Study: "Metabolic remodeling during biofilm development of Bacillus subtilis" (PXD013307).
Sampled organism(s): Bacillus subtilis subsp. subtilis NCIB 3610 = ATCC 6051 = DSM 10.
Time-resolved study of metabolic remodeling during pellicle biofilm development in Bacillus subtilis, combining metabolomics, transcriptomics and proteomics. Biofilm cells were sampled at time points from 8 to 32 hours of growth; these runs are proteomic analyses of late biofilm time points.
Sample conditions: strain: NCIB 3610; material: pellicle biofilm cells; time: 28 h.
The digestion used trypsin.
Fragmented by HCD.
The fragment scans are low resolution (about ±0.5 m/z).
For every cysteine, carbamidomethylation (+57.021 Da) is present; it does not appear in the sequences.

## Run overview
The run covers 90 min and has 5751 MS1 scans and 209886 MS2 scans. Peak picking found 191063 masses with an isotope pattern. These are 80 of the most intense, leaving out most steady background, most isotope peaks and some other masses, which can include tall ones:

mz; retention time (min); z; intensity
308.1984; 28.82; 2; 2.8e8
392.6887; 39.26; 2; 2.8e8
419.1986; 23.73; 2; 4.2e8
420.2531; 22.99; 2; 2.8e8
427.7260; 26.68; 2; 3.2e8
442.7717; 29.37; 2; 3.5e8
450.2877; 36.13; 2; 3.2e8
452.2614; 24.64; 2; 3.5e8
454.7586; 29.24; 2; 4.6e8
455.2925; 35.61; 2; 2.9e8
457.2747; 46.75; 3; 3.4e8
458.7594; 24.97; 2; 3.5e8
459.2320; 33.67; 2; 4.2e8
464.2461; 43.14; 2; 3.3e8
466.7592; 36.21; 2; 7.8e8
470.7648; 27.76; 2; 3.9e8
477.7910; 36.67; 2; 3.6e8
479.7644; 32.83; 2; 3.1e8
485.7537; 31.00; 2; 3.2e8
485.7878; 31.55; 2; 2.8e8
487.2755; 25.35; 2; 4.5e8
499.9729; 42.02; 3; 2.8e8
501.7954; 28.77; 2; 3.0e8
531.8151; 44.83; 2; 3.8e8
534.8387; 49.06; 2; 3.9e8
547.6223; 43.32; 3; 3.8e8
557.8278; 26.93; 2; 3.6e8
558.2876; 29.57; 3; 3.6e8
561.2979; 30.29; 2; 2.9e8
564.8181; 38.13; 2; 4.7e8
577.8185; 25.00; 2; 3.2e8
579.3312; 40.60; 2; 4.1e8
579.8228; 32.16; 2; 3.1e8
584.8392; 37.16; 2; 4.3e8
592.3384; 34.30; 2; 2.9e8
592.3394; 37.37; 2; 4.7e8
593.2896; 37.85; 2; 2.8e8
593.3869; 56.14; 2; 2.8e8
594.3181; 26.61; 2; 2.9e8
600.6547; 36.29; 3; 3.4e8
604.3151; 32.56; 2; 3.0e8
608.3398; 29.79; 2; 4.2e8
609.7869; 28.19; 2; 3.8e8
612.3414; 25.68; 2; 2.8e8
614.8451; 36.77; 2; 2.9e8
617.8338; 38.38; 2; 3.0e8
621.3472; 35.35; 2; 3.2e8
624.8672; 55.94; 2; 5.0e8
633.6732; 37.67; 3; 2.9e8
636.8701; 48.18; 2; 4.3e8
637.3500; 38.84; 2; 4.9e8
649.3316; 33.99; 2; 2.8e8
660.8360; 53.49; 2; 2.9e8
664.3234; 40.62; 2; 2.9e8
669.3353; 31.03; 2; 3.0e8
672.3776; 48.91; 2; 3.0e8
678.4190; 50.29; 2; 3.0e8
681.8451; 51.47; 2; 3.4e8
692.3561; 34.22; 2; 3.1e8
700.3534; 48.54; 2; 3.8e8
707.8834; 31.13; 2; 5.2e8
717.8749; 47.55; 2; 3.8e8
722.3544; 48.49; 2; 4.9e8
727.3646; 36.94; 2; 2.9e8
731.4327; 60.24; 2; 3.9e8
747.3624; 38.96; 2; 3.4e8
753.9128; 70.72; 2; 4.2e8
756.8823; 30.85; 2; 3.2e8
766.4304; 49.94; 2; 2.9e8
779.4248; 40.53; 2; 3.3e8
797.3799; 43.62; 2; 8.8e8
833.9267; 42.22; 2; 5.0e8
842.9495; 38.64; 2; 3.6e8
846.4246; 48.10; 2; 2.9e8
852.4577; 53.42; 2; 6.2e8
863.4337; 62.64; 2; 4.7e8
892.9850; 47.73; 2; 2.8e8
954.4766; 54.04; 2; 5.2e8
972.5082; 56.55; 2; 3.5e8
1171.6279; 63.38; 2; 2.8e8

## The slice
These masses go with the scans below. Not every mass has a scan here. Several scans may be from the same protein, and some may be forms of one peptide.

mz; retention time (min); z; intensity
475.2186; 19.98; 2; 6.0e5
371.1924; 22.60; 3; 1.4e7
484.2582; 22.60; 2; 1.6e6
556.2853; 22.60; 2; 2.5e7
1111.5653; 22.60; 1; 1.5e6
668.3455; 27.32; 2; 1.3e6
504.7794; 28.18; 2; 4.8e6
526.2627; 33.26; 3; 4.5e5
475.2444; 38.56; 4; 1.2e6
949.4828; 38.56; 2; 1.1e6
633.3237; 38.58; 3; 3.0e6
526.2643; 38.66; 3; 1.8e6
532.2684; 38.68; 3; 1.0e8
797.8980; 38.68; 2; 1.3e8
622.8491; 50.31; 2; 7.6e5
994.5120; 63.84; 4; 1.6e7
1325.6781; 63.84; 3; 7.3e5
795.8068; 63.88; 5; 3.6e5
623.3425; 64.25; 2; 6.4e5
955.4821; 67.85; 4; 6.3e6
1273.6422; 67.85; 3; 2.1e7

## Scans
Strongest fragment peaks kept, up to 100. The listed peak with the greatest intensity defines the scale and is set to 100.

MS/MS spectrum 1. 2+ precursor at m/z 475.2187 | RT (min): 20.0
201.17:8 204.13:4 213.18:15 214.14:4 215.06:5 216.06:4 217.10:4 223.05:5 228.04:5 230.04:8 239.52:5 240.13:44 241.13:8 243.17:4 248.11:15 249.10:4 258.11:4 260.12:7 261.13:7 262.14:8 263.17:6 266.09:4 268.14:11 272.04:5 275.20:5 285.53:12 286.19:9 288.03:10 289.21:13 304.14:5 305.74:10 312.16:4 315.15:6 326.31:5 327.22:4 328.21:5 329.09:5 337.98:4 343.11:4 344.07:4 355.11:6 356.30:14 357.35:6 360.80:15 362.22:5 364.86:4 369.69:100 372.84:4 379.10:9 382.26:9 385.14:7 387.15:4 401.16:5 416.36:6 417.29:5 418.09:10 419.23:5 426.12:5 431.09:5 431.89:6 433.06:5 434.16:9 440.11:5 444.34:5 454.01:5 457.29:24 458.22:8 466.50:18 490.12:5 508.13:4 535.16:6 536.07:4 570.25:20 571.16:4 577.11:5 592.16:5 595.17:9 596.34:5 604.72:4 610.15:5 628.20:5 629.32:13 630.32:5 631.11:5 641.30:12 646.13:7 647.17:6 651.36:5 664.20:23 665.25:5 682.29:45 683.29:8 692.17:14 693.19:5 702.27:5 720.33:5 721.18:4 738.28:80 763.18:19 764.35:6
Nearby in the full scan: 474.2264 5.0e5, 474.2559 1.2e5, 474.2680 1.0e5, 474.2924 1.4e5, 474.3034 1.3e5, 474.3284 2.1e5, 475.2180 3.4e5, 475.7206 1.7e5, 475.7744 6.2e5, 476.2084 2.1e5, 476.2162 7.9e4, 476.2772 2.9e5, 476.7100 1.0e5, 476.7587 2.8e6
Interpreted peaks: 230.04 -> y2, 258.11 -> a3, 268.14 -> b3-H2O, 286.19 -> b3, 289.21 -> y5(2+), 382.26 -> y7(2+), 490.12 -> y4, 577.11 -> y5, 664.20 -> y6, 665.25 -> y6 isotope, 763.18 -> y7, 764.35 -> y7 isotope
Candidates, best first: {"DAVSSEMT(-18.01)K": "outside chance, 30%", "DAVS(-18.01)SEMTK": "outside chance, 20%", "DAVSS(-18.01)EMTK": "outside chance, 20%", "DAVSSE(-18.01)MTK": "outside chance, 10%"}
Source protein: 5-methyltetrahydropteroyltriglutamate--homocysteine methyltransferase (metE, P80877)

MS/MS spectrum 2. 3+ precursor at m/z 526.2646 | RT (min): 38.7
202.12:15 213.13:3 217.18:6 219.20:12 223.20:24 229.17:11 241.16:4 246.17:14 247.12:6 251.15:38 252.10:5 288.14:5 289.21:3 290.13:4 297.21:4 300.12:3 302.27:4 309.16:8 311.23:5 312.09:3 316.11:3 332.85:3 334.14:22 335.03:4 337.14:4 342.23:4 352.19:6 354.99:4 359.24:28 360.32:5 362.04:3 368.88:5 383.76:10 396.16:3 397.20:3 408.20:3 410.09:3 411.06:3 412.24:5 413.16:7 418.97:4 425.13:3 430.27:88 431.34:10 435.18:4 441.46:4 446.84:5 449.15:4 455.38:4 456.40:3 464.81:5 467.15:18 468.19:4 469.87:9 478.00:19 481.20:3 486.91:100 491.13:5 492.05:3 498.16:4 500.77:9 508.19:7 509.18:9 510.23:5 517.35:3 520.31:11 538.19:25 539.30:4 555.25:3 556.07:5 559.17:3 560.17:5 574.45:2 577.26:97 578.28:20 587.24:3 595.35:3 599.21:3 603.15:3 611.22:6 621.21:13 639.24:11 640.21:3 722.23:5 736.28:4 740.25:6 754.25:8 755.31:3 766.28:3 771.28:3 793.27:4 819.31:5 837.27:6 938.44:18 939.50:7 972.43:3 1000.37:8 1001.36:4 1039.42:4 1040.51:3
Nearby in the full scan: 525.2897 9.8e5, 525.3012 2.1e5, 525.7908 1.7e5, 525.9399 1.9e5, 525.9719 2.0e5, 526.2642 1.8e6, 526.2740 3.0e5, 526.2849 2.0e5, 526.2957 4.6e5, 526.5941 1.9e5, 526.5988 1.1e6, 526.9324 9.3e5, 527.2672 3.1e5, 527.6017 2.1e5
Interpreted peaks: 223.20 -> a2, 229.17 -> y2-NH3, 246.17 -> y2, 251.15 -> b2, 334.14 -> b3-H2O, 352.19 -> b3, 359.24 -> y3, 360.32 -> y3 isotope, 430.27 -> y4, 431.34 -> y4 isotope, 449.15 -> b4-H2O, 467.15 -> b4, 468.19 -> b4 isotope, 469.87 -> y8(2+), 500.77 -> b9(2+), 538.19 -> b5, 539.30 -> b5 isotope, 577.26 -> y5, 578.28 -> y5 isotope, 621.21 -> b6-H2O, 639.24 -> b6, 640.21 -> b6 isotope, 754.25 -> b7, 755.31 -> b7 isotope, 837.27 -> b8, 938.44 -> y8, 939.50 -> y8 isotope, 1000.37 -> b9, 1001.36 -> b9 isotope, 1039.42 -> y9, 1040.51 -> y9 isotope
Candidates, best first: {"HLTDATDT(-18.01)YFAIAR": "favoured, 65%", "HLTDATD(-18.01)TYFAIAR": "outside chance, 15%", "HLTDAT(-18.01)DTYFAIAR": "outside chance, 10%"}
Source protein: 5-methyltetrahydropteroyltriglutamate--homocysteine methyltransferase (metE, P80877)

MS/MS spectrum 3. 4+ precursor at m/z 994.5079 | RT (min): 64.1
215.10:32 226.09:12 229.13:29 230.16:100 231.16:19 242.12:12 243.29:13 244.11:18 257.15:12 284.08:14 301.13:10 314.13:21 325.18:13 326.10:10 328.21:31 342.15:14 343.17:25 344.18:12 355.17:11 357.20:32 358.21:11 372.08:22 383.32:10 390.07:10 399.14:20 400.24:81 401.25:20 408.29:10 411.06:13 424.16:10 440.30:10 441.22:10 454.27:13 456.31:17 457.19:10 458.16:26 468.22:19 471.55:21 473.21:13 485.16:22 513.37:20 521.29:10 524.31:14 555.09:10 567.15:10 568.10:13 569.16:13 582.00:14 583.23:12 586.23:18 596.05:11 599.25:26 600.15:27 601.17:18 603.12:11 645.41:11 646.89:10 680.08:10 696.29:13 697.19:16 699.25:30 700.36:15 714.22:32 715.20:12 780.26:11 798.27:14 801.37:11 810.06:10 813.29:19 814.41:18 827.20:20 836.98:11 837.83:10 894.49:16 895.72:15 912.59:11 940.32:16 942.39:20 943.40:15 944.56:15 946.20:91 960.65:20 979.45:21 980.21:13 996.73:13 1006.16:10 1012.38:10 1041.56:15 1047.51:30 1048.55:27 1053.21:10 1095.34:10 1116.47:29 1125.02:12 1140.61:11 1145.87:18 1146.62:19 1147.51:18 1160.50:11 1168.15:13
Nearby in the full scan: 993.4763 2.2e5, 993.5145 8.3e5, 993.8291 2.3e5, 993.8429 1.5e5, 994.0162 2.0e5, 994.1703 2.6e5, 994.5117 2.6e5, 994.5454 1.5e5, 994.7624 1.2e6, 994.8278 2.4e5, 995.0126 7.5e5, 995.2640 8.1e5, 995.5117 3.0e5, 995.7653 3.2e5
Interpreted peaks: 230.16 -> b2, 325.18 -> b3-H2O, 343.17 -> b3, 400.24 -> y3, 401.25 -> y3 isotope, 458.16 -> b4, 513.37 -> y4, 586.23 -> b5, 696.29 -> b6-H2O, 714.22 -> b6, 715.20 -> b6 isotope, 942.39 -> b8, 943.40 -> b8 isotope, 946.20 -> y24(3+), 1041.56 -> b9, 1047.51 -> y8, 1140.61 -> b10, 1146.62 -> y9
Candidates, best first: {"TQIDQQIDVVPVSDFTQYDHVLDTAVSFNWIPKR": "secure, 99%"}
Source protein: 5-methyltetrahydropteroyltriglutamate--homocysteine methyltransferase (metE, P80877)

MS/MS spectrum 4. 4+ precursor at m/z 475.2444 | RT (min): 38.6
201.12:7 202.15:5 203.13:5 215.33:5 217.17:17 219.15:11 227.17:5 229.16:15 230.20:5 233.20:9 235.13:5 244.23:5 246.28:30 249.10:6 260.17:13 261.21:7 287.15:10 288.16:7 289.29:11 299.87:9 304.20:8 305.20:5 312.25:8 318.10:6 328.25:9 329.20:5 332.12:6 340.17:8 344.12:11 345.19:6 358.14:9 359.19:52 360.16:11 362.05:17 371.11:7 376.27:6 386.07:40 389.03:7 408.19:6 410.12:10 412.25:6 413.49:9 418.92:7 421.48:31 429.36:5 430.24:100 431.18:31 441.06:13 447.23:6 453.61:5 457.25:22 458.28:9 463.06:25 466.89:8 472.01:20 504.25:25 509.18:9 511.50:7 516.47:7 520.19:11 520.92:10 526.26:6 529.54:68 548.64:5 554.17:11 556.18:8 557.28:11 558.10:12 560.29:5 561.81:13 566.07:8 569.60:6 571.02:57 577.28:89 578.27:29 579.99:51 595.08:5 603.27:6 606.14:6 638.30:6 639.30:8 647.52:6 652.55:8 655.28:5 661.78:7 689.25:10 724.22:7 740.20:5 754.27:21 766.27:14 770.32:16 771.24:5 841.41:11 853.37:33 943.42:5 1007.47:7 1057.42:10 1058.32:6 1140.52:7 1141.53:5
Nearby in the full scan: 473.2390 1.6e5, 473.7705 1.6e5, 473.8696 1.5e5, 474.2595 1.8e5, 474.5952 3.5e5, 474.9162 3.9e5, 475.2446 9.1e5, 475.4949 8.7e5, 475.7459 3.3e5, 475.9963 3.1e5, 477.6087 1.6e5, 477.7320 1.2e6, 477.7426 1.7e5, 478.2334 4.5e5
Interpreted peaks: 287.15 -> b2-NH3, 289.29 -> y5(2+), 304.20 -> b2, 328.25 -> b5(2+), 359.19 -> y3, 360.16 -> y3 isotope, 421.48 -> b7(2+) or y7(2+), 430.24 -> y4, 431.18 -> y4 isotope, 441.06 -> b3 or b11(3+), 472.01 -> b8(2+), 520.19 -> b9-H2O(2+) or y9-H2O(2+), 529.54 -> y9(2+) or b9(2+), 554.17 -> b4, 560.29 -> y5-NH3, 571.02 -> b10-H2O(2+), 577.28 -> y5, 578.27 -> y5 isotope, 579.99 -> b10(2+), 638.30 -> b5-NH3, 655.28 -> b5, 770.32 -> b6 or b13(2+), 841.41 -> y7 or b7, 853.37 -> b15-H2O(2+), 1057.42 -> b9 or y9, 1140.52 -> b10-H2O, 1141.53 -> b10-H2O isotope
Candidates, best first: {"FRHLTDATDTYFAIAR": "secure, 99%"}
Source protein: 5-methyltetrahydropteroyltriglutamate--homocysteine methyltransferase (metE, P80877)

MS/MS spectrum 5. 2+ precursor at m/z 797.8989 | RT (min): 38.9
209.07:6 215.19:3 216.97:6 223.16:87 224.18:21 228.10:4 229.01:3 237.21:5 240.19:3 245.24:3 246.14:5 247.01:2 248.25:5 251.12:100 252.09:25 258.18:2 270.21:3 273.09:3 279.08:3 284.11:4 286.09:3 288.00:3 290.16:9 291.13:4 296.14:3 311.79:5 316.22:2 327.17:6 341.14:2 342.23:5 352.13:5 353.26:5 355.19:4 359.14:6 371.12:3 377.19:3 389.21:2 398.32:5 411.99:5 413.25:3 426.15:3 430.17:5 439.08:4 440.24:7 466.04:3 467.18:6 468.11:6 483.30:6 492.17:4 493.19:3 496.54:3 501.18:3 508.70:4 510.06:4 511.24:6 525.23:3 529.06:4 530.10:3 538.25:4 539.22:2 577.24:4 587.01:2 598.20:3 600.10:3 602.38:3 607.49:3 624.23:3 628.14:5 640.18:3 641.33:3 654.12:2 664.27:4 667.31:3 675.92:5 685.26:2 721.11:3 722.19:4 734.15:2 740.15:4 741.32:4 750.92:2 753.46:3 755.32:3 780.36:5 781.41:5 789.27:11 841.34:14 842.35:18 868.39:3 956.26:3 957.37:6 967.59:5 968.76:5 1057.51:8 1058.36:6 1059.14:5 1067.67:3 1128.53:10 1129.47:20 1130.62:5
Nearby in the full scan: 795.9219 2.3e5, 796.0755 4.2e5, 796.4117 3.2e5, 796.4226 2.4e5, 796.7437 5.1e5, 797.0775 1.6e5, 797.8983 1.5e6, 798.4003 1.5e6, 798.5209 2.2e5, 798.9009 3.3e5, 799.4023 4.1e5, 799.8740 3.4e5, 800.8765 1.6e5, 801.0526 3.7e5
Compared with scan 4, this peptide measures about 303.17 Da lighter. The peaks in common include scan 4's y3, y4 and y5. Moved by the same mass: scan 4's b4 to 251.12 (b2 here), b5 to 352.13 (b3 here).
Interpreted peaks: 223.16 -> a2, 228.10 -> y2-H2O, 246.14 -> y2, 251.12 -> b2, 352.13 -> b3, 359.14 -> y3, 413.25 -> y4-NH3, 430.17 -> y4, 467.18 -> b4, 538.25 -> b5, 577.24 -> y5, 841.34 -> y7, 1057.51 -> y9, 1058.36 -> y9 isotope, 1128.53 -> y10
Candidates, best first: {"HLTDATDTYFAIAR": "secure, 99%"}
Source protein: 5-methyltetrahydropteroyltriglutamate--homocysteine methyltransferase (metE, P80877)

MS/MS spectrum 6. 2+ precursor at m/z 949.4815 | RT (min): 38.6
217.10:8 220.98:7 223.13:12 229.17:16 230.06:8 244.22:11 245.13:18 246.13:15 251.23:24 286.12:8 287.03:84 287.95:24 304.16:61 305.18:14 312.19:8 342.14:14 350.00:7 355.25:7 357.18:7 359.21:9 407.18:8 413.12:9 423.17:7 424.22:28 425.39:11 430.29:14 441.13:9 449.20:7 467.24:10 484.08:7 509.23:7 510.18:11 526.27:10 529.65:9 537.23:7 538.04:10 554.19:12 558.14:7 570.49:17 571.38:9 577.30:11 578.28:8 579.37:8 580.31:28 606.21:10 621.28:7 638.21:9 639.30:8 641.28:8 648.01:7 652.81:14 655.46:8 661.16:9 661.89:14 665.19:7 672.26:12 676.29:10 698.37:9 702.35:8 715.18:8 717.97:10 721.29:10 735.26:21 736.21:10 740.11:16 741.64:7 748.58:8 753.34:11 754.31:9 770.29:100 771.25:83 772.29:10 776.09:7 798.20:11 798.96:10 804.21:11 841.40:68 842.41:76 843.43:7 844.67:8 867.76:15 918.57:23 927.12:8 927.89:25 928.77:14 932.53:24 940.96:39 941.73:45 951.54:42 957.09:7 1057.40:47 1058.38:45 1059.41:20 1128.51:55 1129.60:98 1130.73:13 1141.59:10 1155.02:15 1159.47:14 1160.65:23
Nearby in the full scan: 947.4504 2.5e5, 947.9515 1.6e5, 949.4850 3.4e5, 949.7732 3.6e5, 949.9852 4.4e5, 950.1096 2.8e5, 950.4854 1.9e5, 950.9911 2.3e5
The same neutral mass as scan 4, in a different charge state and at about the same time. The peaks in common include that scan's b2, b4, b5, y3, y4 and y5.
Interpreted peaks: 246.13 -> y2, 286.12 -> b2-H2O, 287.03 -> b2-NH3, 304.16 -> b2, 342.14 -> y3-NH3, 359.21 -> y3, 413.12 -> a3 or y4-NH3, 423.17 -> b3-H2O, 424.22 -> b3-NH3, 425.39 -> b3-NH3 isotope, 430.29 -> y4, 441.13 -> b3, 526.27 -> a4, 537.23 -> b4-NH3, 554.19 -> b4, 577.30 -> y5, 638.21 -> b5-NH3, 655.46 -> b5, 753.34 -> b6-NH3, 770.29 -> b6, 841.40 -> y7 or b7, 1057.40 -> y9, 1128.51 -> y10
Candidates, best first: {"FRHLTDATDTYFAIAR": "secure, 99%"}
Source protein: 5-methyltetrahydropteroyltriglutamate--homocysteine methyltransferase (metE, P80877)

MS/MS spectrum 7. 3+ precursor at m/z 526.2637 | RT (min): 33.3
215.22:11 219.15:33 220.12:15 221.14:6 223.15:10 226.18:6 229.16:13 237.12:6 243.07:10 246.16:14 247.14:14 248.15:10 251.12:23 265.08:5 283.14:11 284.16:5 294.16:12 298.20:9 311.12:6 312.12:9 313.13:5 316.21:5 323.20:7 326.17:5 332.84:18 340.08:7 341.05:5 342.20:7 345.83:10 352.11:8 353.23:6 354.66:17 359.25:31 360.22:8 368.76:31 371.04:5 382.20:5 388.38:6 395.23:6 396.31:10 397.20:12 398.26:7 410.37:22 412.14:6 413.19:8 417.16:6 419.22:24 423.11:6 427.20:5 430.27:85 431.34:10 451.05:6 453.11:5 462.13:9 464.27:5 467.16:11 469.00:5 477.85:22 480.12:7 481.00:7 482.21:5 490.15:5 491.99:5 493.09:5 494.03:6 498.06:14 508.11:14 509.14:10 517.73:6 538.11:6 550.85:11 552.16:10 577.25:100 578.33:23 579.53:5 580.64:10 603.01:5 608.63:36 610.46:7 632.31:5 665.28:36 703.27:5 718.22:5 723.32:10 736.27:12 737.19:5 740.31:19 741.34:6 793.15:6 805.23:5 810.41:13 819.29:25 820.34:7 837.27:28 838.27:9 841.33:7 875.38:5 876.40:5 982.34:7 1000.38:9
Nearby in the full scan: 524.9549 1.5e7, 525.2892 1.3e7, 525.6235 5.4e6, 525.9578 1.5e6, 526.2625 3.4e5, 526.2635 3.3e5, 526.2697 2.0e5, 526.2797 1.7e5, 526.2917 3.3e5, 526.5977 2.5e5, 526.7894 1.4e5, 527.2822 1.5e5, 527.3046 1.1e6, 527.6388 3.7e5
Against scan 5, this peptide measures about 18.01 Da lighter. Shared peaks include scan 5's b2, b3, b4, y2, y3, y4, y5 and y7.
Interpreted peaks: 223.15 -> a2, 246.16 -> y2, 251.12 -> b2, 342.20 -> y3-NH3, 352.11 -> b3, 359.25 -> y3, 360.22 -> y3 isotope, 368.76 -> b7(2+), 410.37 -> b8-H2O(2+), 413.19 -> y4-NH3, 419.22 -> b8(2+), 430.27 -> y4, 431.34 -> y4 isotope, 467.16 -> b4, 577.25 -> y5, 578.33 -> y5 isotope, 723.32 -> y6-NH3, 736.27 -> b7, 737.19 -> b7 isotope, 740.31 -> y6, 741.34 -> y6 isotope, 819.29 -> b8-H2O, 820.34 -> b8-H2O isotope, 837.27 -> b8, 838.27 -> b8 isotope, 841.33 -> y7, 982.34 -> b9-H2O, 1000.38 -> b9
Candidates, best first: {"HLTDAT(-18.01)DTYFAIAR": "uncertain, 60%", "HLT(-18.01)DATDTYFAIAR": "outside chance, 10%", "HLTD(-18.01)ATDTYFAIAR": "outside chance, 10%", "HLTDATD(-18.01)TYFAIAR": "outside chance, 10%"}
Source protein: 5-methyltetrahydropteroyltriglutamate--homocysteine methyltransferase (metE, P80877)

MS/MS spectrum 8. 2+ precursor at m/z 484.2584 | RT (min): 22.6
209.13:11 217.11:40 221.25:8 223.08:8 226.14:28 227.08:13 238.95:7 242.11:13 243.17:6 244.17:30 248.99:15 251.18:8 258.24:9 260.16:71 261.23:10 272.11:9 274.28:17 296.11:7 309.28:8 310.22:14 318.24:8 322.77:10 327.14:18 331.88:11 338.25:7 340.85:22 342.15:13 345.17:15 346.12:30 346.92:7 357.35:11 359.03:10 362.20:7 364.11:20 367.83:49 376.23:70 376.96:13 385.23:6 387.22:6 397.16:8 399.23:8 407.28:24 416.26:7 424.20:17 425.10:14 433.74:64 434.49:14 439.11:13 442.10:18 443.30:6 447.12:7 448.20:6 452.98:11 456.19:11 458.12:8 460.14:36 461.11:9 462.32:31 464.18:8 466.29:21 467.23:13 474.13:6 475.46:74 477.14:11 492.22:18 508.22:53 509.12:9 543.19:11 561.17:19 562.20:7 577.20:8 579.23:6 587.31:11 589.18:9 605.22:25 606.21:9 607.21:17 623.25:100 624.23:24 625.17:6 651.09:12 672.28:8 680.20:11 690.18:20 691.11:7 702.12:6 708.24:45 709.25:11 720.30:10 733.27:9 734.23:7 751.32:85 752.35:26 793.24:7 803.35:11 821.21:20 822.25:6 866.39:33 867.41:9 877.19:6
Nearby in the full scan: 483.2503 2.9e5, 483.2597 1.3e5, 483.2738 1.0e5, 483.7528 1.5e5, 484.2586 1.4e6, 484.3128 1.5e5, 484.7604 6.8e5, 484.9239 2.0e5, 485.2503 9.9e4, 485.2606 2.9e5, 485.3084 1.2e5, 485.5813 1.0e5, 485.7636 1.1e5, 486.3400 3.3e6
Interpreted peaks: 217.11 -> b2, 242.11 -> y2-H2O, 260.16 -> y2, 327.14 -> b3-H2O, 345.17 -> b3, 376.23 -> y6(2+), 407.28 -> y3, 433.74 -> y7(2+), 442.10 -> b4-H2O, 460.14 -> b4, 461.11 -> b4 isotope, 475.46 -> p-H2O(2+), 508.22 -> y4, 509.12 -> y4 isotope, 543.19 -> b5-H2O, 561.17 -> b5, 562.20 -> b5 isotope, 605.22 -> y5-H2O, 623.25 -> y5, 624.23 -> y5 isotope, 708.24 -> b6, 709.25 -> b6 isotope, 751.32 -> y6, 752.35 -> y6 isotope, 803.35 -> b7-H2O, 866.39 -> y7, 867.41 -> y7 isotope
Candidates, best first: {"TDKDTFLK": "secure, 99%"}
Source protein: 5-methyltetrahydropteroyltriglutamate--homocysteine methyltransferase (metE, P80877)

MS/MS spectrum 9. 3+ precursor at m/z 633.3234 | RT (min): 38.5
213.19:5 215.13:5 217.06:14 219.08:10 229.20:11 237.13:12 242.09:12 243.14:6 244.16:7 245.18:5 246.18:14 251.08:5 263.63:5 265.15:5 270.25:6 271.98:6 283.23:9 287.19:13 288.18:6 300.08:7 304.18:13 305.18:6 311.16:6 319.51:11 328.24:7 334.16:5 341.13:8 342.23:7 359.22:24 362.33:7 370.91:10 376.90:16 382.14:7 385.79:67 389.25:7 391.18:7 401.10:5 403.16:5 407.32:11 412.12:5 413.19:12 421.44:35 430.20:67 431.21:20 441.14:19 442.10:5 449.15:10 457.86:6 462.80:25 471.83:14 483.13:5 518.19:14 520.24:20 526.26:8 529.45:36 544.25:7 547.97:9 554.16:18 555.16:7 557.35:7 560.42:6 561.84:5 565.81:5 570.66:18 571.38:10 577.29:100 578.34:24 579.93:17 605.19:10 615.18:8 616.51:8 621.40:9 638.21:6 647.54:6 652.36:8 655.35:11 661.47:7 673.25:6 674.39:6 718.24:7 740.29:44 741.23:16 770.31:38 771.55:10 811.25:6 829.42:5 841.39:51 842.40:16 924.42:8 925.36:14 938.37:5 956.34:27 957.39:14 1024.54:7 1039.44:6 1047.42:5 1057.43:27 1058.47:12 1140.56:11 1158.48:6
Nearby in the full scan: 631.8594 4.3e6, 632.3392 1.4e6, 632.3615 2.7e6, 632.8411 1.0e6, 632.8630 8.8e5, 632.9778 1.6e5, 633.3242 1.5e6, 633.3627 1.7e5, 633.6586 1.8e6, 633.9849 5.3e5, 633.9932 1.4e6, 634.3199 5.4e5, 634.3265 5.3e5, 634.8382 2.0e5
Same neutral mass as scan 6, in a different charge state and at about the same time. Recurring here: that scan's b2, b3, b4, b5, y2, y3, y4 and y5.
Interpreted peaks: 246.18 -> y2, 304.18 -> b2, 341.13 -> y3-H2O, 359.22 -> y3, 385.79 -> b6(2+), 413.19 -> a3 or y4-NH3, 421.44 -> b7(2+) or y7(2+), 430.20 -> y4, 431.21 -> y4 isotope, 441.14 -> b3, 442.10 -> b3 isotope, 462.80 -> b8-H2O(2+), 471.83 -> b8(2+), 520.24 -> b9-H2O(2+) or y9-H2O(2+), 529.45 -> y9(2+) or b9(2+), 554.16 -> b4, 555.16 -> b4 isotope, 570.66 -> b10-H2O(2+), 577.29 -> y5, 578.34 -> y5 isotope, 579.93 -> b10(2+), 652.36 -> b11-H2O(2+), 655.35 -> b5, 740.29 -> y6, 741.23 -> y6 isotope, 770.31 -> b6 or b13(2+), 841.39 -> y7 or b7, 924.42 -> b8-H2O, 938.37 -> y8-H2O, 956.34 -> y8, 957.39 -> y8 isotope, 1057.43 -> y9 or b9, 1158.48 -> b10
Candidates, best first: {"FRHLTDATDTYFAIAR": "secure, 99%"}
Source protein: 5-methyltetrahydropteroyltriglutamate--homocysteine methyltransferase (metE, P80877)

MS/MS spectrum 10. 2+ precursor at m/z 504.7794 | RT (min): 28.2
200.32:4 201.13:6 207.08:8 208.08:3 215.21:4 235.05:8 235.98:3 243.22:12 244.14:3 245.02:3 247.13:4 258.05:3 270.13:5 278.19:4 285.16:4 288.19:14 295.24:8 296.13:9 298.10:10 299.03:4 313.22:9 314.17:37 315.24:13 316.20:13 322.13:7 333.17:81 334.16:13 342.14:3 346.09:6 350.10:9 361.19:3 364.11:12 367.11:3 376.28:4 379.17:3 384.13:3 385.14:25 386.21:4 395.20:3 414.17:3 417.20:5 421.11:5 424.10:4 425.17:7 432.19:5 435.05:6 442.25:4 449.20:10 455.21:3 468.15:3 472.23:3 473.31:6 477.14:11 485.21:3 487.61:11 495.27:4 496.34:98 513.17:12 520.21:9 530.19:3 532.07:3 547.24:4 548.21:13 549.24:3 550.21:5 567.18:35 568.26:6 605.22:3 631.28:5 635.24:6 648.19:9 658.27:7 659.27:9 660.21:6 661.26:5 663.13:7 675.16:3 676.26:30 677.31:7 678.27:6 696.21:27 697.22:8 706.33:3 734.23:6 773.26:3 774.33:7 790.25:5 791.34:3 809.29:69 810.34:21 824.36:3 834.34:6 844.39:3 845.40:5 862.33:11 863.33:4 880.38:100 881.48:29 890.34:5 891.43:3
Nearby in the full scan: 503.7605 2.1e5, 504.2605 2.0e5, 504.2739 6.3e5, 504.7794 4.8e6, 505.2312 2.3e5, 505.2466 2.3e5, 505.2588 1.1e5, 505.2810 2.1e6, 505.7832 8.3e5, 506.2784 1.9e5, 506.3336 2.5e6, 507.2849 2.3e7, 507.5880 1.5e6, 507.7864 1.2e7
Interpreted peaks: 285.16 -> a3, 296.13 -> b3-NH3, 313.22 -> b3, 333.17 -> y2, 425.17 -> b4-NH3, 442.25 -> b4, 495.27 -> b5-H2O, 513.17 -> b5, 550.21 -> y4-NH3, 567.18 -> y4, 568.26 -> y4 isotope, 658.27 -> b6-H2O, 659.27 -> b6-NH3, 676.26 -> b6, 677.31 -> b6 isotope, 696.21 -> y5, 697.22 -> y5 isotope, 809.29 -> y6, 810.34 -> y6 isotope, 844.39 -> b7-H2O, 862.33 -> b7, 880.38 -> y7, 881.48 -> y7 isotope
Candidates, best first: {"KALEAYWK": "secure, 99%"}
Source protein: 5-methyltetrahydropteroyltriglutamate--homocysteine methyltransferase (metE, P80877)

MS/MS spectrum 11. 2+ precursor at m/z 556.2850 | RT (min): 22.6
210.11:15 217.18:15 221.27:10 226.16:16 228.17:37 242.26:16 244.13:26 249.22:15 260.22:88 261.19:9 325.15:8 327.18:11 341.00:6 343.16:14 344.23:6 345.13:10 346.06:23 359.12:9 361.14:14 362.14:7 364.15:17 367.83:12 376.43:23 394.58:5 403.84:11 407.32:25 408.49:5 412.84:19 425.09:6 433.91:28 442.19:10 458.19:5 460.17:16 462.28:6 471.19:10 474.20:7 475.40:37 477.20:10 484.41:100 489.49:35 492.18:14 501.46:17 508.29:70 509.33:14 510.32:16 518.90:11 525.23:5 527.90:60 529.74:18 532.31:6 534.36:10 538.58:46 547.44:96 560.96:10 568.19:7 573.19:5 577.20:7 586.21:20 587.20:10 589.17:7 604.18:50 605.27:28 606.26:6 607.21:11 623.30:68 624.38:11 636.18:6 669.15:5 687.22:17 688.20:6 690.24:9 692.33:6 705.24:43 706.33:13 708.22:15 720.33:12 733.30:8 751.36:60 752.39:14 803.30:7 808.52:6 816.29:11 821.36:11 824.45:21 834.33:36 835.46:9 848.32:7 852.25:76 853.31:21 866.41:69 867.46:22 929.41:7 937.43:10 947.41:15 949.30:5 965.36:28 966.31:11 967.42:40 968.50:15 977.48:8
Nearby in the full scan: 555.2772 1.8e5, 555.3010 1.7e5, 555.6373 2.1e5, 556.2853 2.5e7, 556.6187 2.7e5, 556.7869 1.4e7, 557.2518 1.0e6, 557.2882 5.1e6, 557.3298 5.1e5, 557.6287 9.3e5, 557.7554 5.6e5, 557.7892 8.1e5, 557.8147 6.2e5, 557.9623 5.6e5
Compared with scan 8, this peptide measures about 144.05 Da heavier. The two peak together, so the shorter may have broken off the longer in the ion source. The peaks in common include that scan's y2, y3, y4, y5, y6, y7 and y7(2+). Moved by the same mass: scan 8's b2 to 361.14 (b4 here), b4 to 604.18 (b6 here), b5 to 705.24 (b7 here), b6 to 852.25 (b8 here).
Interpreted peaks: 260.22 -> y2, 343.16 -> b4-H2O, 361.14 -> b4, 407.32 -> y3, 408.49 -> y3 isotope, 433.91 -> y7(2+), 471.19 -> b5-H2O, 484.41 -> y8(2+), 508.29 -> y4, 509.33 -> y4 isotope, 527.90 -> y9(2+), 547.44 -> p-H2O(2+), 586.21 -> b6-H2O, 604.18 -> b6, 623.30 -> y5, 624.38 -> y5 isotope, 687.22 -> b7-H2O, 705.24 -> b7, 706.33 -> b7 isotope, 751.36 -> y6, 752.39 -> y6 isotope, 834.33 -> b8-H2O, 835.46 -> b8-H2O isotope, 848.32 -> y7-H2O, 852.25 -> b8, 853.31 -> b8 isotope, 866.41 -> y7, 867.46 -> y7 isotope, 947.41 -> b9-H2O, 965.36 -> b9, 966.31 -> b9 isotope, 967.42 -> y8, 968.50 -> y8 isotope
Candidates, best first: {"GSTDKDTFLK": "secure, 99%"}
Source protein: 5-methyltetrahydropteroyltriglutamate--homocysteine methyltransferase (metE, P80877)

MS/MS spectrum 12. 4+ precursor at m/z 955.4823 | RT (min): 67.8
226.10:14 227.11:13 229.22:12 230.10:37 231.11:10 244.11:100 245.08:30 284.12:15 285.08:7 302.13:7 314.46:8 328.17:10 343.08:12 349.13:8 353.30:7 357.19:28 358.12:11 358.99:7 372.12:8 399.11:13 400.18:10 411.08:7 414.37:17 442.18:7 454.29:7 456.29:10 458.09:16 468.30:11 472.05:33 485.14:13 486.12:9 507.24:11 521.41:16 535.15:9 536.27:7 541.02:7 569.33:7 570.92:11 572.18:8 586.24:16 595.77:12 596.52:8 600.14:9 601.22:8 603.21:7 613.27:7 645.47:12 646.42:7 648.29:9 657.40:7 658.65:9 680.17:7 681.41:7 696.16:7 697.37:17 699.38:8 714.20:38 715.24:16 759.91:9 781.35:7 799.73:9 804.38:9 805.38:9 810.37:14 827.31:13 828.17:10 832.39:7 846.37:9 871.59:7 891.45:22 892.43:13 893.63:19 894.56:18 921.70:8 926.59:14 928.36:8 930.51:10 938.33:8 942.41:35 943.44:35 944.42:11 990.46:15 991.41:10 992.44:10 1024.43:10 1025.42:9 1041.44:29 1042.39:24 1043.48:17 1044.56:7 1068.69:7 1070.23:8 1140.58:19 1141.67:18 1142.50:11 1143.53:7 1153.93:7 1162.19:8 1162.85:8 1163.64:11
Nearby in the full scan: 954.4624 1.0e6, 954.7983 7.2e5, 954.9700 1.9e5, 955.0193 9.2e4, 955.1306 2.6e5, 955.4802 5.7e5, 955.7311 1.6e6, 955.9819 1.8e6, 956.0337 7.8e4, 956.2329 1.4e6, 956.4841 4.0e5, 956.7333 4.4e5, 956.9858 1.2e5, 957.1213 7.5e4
Relative to scan 3, this peptide measures about 156.10 Da lighter. Shared peaks include scan 3's b2, b3, b4, b5, b6, b8, b9 and b10. Shifted by that mass: scan 3's y3 to 244.11 (y2 here), y4 to 357.19 (y3 here), y8 to 891.45 (y7 here), y9 to 990.46 (y8 here).
Interpreted peaks: 226.10 -> y2-H2O, 230.10 -> b2, 244.11 -> y2, 343.08 -> b3, 357.19 -> y3, 458.09 -> b4, 586.24 -> b5, 657.40 -> y5, 714.20 -> b6, 715.24 -> b6 isotope, 804.38 -> y6, 810.37 -> b7-NH3, 827.31 -> b7, 871.59 -> y15(2+), 891.45 -> y7, 892.43 -> y7 isotope, 942.41 -> b8, 990.46 -> y8, 991.41 -> y8 isotope, 1024.43 -> b9-NH3, 1041.44 -> b9, 1042.39 -> b9 isotope, 1140.58 -> b10
Candidates, best first: {"TQIDQQIDVVPVSDFTQYDHVLDTAVSFNWIPK": "secure, 99%"}
Source protein: 5-methyltetrahydropteroyltriglutamate--homocysteine methyltransferase (metE, P80877)

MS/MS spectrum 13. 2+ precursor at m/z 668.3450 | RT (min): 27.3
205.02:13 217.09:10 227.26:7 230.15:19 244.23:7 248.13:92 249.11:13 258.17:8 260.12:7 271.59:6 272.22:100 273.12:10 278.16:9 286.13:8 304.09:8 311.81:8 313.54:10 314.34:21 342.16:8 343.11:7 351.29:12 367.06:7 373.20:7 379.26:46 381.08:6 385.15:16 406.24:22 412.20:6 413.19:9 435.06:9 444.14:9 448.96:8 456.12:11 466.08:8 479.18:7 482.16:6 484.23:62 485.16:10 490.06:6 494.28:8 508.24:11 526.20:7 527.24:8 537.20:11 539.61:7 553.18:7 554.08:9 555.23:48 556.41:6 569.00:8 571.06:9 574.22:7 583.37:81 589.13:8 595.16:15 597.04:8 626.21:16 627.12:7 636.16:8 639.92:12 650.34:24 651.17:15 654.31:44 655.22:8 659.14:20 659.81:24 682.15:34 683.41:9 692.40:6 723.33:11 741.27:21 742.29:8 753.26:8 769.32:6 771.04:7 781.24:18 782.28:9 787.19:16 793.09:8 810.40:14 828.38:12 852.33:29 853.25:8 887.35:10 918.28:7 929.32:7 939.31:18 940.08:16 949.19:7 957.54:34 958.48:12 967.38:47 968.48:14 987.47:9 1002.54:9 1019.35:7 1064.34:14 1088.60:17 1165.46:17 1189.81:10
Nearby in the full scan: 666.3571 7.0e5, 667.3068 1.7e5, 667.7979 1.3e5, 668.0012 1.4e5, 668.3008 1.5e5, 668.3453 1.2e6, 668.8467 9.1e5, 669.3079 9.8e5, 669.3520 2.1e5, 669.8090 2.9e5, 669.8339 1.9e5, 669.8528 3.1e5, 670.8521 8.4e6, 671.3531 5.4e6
Interpreted peaks: 248.13 -> y2, 379.26 -> y3, 456.12 -> a4, 484.23 -> b4, 485.16 -> b4 isotope, 508.24 -> y4, 527.24 -> a5, 537.20 -> b5-H2O, 555.23 -> b5, 556.41 -> b5 isotope, 583.37 -> y10(2+), 595.16 -> y5, 639.92 -> y11(2+), 654.31 -> b6, 655.22 -> b6 isotope, 659.14 -> p-H2O(2+), 682.15 -> y6, 723.33 -> b7-H2O, 741.27 -> b7, 742.29 -> b7 isotope, 781.24 -> y7, 782.28 -> y7 isotope, 810.40 -> b8-H2O, 828.38 -> b8, 852.33 -> y8, 853.25 -> y8 isotope, 939.31 -> b9-H2O, 957.54 -> b9, 958.48 -> b9 isotope, 967.38 -> y9, 968.48 -> y9 isotope, 1088.60 -> b10, 1165.46 -> y10
Candidates, best first: {"GIK(+70.04)DAVSSEMTK": "probable, 90%"}
Source protein: 5-methyltetrahydropteroyltriglutamate--homocysteine methyltransferase (metE, P80877)

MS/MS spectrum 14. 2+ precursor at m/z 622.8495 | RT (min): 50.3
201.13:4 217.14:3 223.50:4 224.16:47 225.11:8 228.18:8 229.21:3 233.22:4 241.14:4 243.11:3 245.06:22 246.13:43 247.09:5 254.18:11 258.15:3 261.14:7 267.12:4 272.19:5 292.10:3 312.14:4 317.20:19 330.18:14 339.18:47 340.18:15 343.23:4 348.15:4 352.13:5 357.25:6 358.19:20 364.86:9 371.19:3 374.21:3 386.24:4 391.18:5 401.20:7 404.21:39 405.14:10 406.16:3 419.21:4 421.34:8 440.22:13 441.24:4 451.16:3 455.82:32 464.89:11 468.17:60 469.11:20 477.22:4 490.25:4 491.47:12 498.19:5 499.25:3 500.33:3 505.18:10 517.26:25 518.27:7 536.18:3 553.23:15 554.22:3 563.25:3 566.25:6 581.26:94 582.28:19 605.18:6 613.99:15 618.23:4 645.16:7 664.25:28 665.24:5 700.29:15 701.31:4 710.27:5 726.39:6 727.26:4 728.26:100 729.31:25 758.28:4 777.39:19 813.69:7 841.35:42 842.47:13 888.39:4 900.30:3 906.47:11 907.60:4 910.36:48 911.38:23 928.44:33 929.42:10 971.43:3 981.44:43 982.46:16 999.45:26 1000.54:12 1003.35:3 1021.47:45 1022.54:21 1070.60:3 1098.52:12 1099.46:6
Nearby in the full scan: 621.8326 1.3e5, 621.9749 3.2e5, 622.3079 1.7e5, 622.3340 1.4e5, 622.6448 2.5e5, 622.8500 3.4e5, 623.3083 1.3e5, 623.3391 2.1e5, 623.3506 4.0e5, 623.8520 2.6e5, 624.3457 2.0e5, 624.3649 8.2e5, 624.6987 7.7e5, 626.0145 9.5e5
Interpreted peaks: 224.16 -> b2-H2O, 228.18 -> y2-H2O, 246.13 -> y2, 317.20 -> y3, 339.18 -> b3-H2O, 357.25 -> b3, 386.24 -> y4-H2O, 404.21 -> y4, 405.14 -> y4 isotope, 440.22 -> a4, 451.16 -> b4-NH3, 468.17 -> b4, 469.11 -> b4 isotope, 517.26 -> y5, 518.27 -> y5 isotope, 553.23 -> a5, 563.25 -> b5-H2O, 581.26 -> b5, 582.28 -> b5 isotope, 613.99 -> p-H2O(2+), 664.25 -> y6, 665.24 -> y6 isotope, 700.29 -> a6, 710.27 -> b6-H2O, 728.26 -> b6, 729.31 -> b6 isotope, 777.39 -> y7, 841.35 -> b7, 842.47 -> b7 isotope, 888.39 -> y8, 910.36 -> b8-H2O, 928.44 -> b8, 929.42 -> b8 isotope, 971.43 -> a9, 981.44 -> b9-H2O, 999.45 -> b9, 1000.54 -> b9 isotope, 1098.52 -> b10
Candidates, best first: {"QIDE(-18.01)LFLSAVK": "uncertain, 55%", "QID(-18.01)ELFLSAVK": "outside chance, 30%"}
Source protein: 5-methyltetrahydropteroyltriglutamate--homocysteine methyltransferase (metE, P80877)

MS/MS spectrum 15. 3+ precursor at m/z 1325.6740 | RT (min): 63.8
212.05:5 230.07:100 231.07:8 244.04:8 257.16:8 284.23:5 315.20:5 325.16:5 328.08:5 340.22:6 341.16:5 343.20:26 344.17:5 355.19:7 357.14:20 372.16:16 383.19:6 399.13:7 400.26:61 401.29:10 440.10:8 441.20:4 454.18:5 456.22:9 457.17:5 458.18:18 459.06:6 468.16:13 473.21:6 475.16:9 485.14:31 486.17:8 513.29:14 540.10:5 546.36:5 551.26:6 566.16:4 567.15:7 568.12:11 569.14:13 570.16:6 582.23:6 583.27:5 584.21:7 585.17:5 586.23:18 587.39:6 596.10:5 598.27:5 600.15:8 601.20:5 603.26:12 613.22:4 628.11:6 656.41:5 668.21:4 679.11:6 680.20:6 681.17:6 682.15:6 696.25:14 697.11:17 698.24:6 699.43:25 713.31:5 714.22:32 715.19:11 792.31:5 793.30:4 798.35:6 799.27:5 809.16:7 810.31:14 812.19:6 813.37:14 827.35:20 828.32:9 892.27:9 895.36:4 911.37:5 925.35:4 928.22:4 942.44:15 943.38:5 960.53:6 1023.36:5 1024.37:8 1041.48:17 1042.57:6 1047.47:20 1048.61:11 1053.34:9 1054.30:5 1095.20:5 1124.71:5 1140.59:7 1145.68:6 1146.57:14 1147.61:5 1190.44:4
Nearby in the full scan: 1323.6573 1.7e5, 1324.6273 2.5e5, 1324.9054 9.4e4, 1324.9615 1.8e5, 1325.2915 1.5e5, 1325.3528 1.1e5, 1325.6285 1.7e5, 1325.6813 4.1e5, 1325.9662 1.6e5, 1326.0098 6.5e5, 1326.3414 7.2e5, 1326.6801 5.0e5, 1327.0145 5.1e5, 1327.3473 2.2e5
The same neutral mass as scan 3, at another charge and at about the same time. Shared peaks include scan 3's b6, b8, b9, b10, y3, y4, y8 and y9.
Interpreted peaks: 212.05 -> b2-H2O, 230.07 -> b2, 257.16 -> y4(2+), 315.20 -> a3, 325.16 -> b3-H2O, 343.20 -> b3, 383.19 -> y3-NH3, 400.26 -> y3, 401.29 -> y3 isotope, 458.18 -> b4, 459.06 -> b4 isotope, 513.29 -> y4, 569.14 -> b5-NH3, 570.16 -> b5-NH3 isotope, 586.23 -> b5, 587.39 -> b5 isotope, 696.25 -> b6-H2O, 699.43 -> y5, 714.22 -> b6, 715.19 -> b6 isotope, 810.31 -> b7-NH3, 813.37 -> y6, 827.35 -> b7, 828.32 -> b7 isotope, 925.35 -> b8-NH3, 942.44 -> b8, 943.38 -> b8 isotope, 960.53 -> y7, 1041.48 -> b9, 1042.57 -> b9 isotope, 1047.47 -> y8, 1048.61 -> y8 isotope, 1095.20 -> y18(2+), 1140.59 -> b10, 1145.68 -> y19(2+), 1146.57 -> y9, 1147.61 -> y9 isotope
Candidates, best first: {"TQIDQQIDVVPVSDFTQYDHVLDTAVSFNWIPKR": "secure, 99%"}
Source protein: 5-methyltetrahydropteroyltriglutamate--homocysteine methyltransferase (metE, P80877)

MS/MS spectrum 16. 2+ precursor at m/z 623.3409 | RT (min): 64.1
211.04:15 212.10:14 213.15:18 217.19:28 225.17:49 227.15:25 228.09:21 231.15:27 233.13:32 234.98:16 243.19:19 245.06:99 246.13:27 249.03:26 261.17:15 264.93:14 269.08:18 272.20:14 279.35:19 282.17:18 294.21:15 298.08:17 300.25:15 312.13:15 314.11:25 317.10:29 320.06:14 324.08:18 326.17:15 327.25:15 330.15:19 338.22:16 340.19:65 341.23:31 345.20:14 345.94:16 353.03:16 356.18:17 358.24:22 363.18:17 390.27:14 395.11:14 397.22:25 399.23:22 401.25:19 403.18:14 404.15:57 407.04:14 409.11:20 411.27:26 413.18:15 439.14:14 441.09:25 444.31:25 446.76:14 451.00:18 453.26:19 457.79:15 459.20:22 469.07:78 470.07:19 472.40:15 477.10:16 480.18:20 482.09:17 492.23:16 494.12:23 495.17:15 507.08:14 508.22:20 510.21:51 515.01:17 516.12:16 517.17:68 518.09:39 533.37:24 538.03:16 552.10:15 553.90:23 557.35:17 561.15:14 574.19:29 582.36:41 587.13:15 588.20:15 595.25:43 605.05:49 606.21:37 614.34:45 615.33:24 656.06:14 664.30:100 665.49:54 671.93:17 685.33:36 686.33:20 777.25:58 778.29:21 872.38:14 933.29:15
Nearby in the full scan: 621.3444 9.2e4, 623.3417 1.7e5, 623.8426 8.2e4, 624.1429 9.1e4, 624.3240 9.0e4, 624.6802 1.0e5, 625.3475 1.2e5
Interpreted peaks: 225.17 -> b2, 312.13 -> a3, 317.10 -> y3, 340.19 -> b3, 404.15 -> y4, 441.09 -> a4, 451.00 -> b4-H2O, 469.07 -> b4, 470.07 -> b4 isotope, 517.17 -> y5, 582.36 -> b5, 614.34 -> p-H2O(2+), 664.30 -> y6, 665.49 -> y6 isotope, 777.25 -> y7, 778.29 -> y7 isotope
Candidates, best first: {"(-17.03)-QIDELFLSAVK": "secure, 99%"}
Source protein: 5-methyltetrahydropteroyltriglutamate--homocysteine methyltransferase (metE, P80877)

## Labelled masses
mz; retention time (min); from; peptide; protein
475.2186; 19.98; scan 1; DAVSSEMT(-18.01)K (site uncertain); metE
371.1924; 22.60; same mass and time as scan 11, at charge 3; GSTDKDTFLK; metE
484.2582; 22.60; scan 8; TDKDTFLK; metE
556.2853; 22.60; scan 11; GSTDKDTFLK; metE
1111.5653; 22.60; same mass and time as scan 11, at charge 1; GSTDKDTFLK; metE
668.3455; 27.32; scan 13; GIK(+70.04)DAVSSEMTK; metE
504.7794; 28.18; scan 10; KALEAYWK; metE
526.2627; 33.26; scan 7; HLTDAT(-18.01)DTYFAIAR (site uncertain); metE
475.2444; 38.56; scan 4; FRHLTDATDTYFAIAR; metE
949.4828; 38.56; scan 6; FRHLTDATDTYFAIAR; metE
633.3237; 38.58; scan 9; FRHLTDATDTYFAIAR; metE
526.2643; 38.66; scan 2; HLTDATDT(-18.01)YFAIAR (site uncertain); metE
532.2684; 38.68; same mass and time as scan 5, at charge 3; HLTDATDTYFAIAR; metE
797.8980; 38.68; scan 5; HLTDATDTYFAIAR; metE
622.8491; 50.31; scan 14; QIDE(-18.01)LFLSAVK (site uncertain); metE
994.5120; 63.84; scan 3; TQIDQQIDVVPVSDFTQYDHVLDTAVSFNWIPKR; metE
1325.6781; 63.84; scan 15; TQIDQQIDVVPVSDFTQYDHVLDTAVSFNWIPKR; metE
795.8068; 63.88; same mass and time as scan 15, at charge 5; TQIDQQIDVVPVSDFTQYDHVLDTAVSFNWIPKR; metE
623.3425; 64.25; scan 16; (-17.03)-QIDELFLSAVK; metE
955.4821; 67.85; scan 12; TQIDQQIDVVPVSDFTQYDHVLDTAVSFNWIPK; metE
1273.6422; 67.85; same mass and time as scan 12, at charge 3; TQIDQQIDVVPVSDFTQYDHVLDTAVSFNWIPK; metE

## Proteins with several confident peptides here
- Scans 1, 2, 3, 4, 5, 6, 7, 8, 9, 10, 11, 12, 13, 14, 15 and 16: 10 peptides of 5-methyltetrahydropteroyltriglutamate--homocysteine methyltransferase (metE, P80877). These scans cover residues 22-112 of its 762 residues.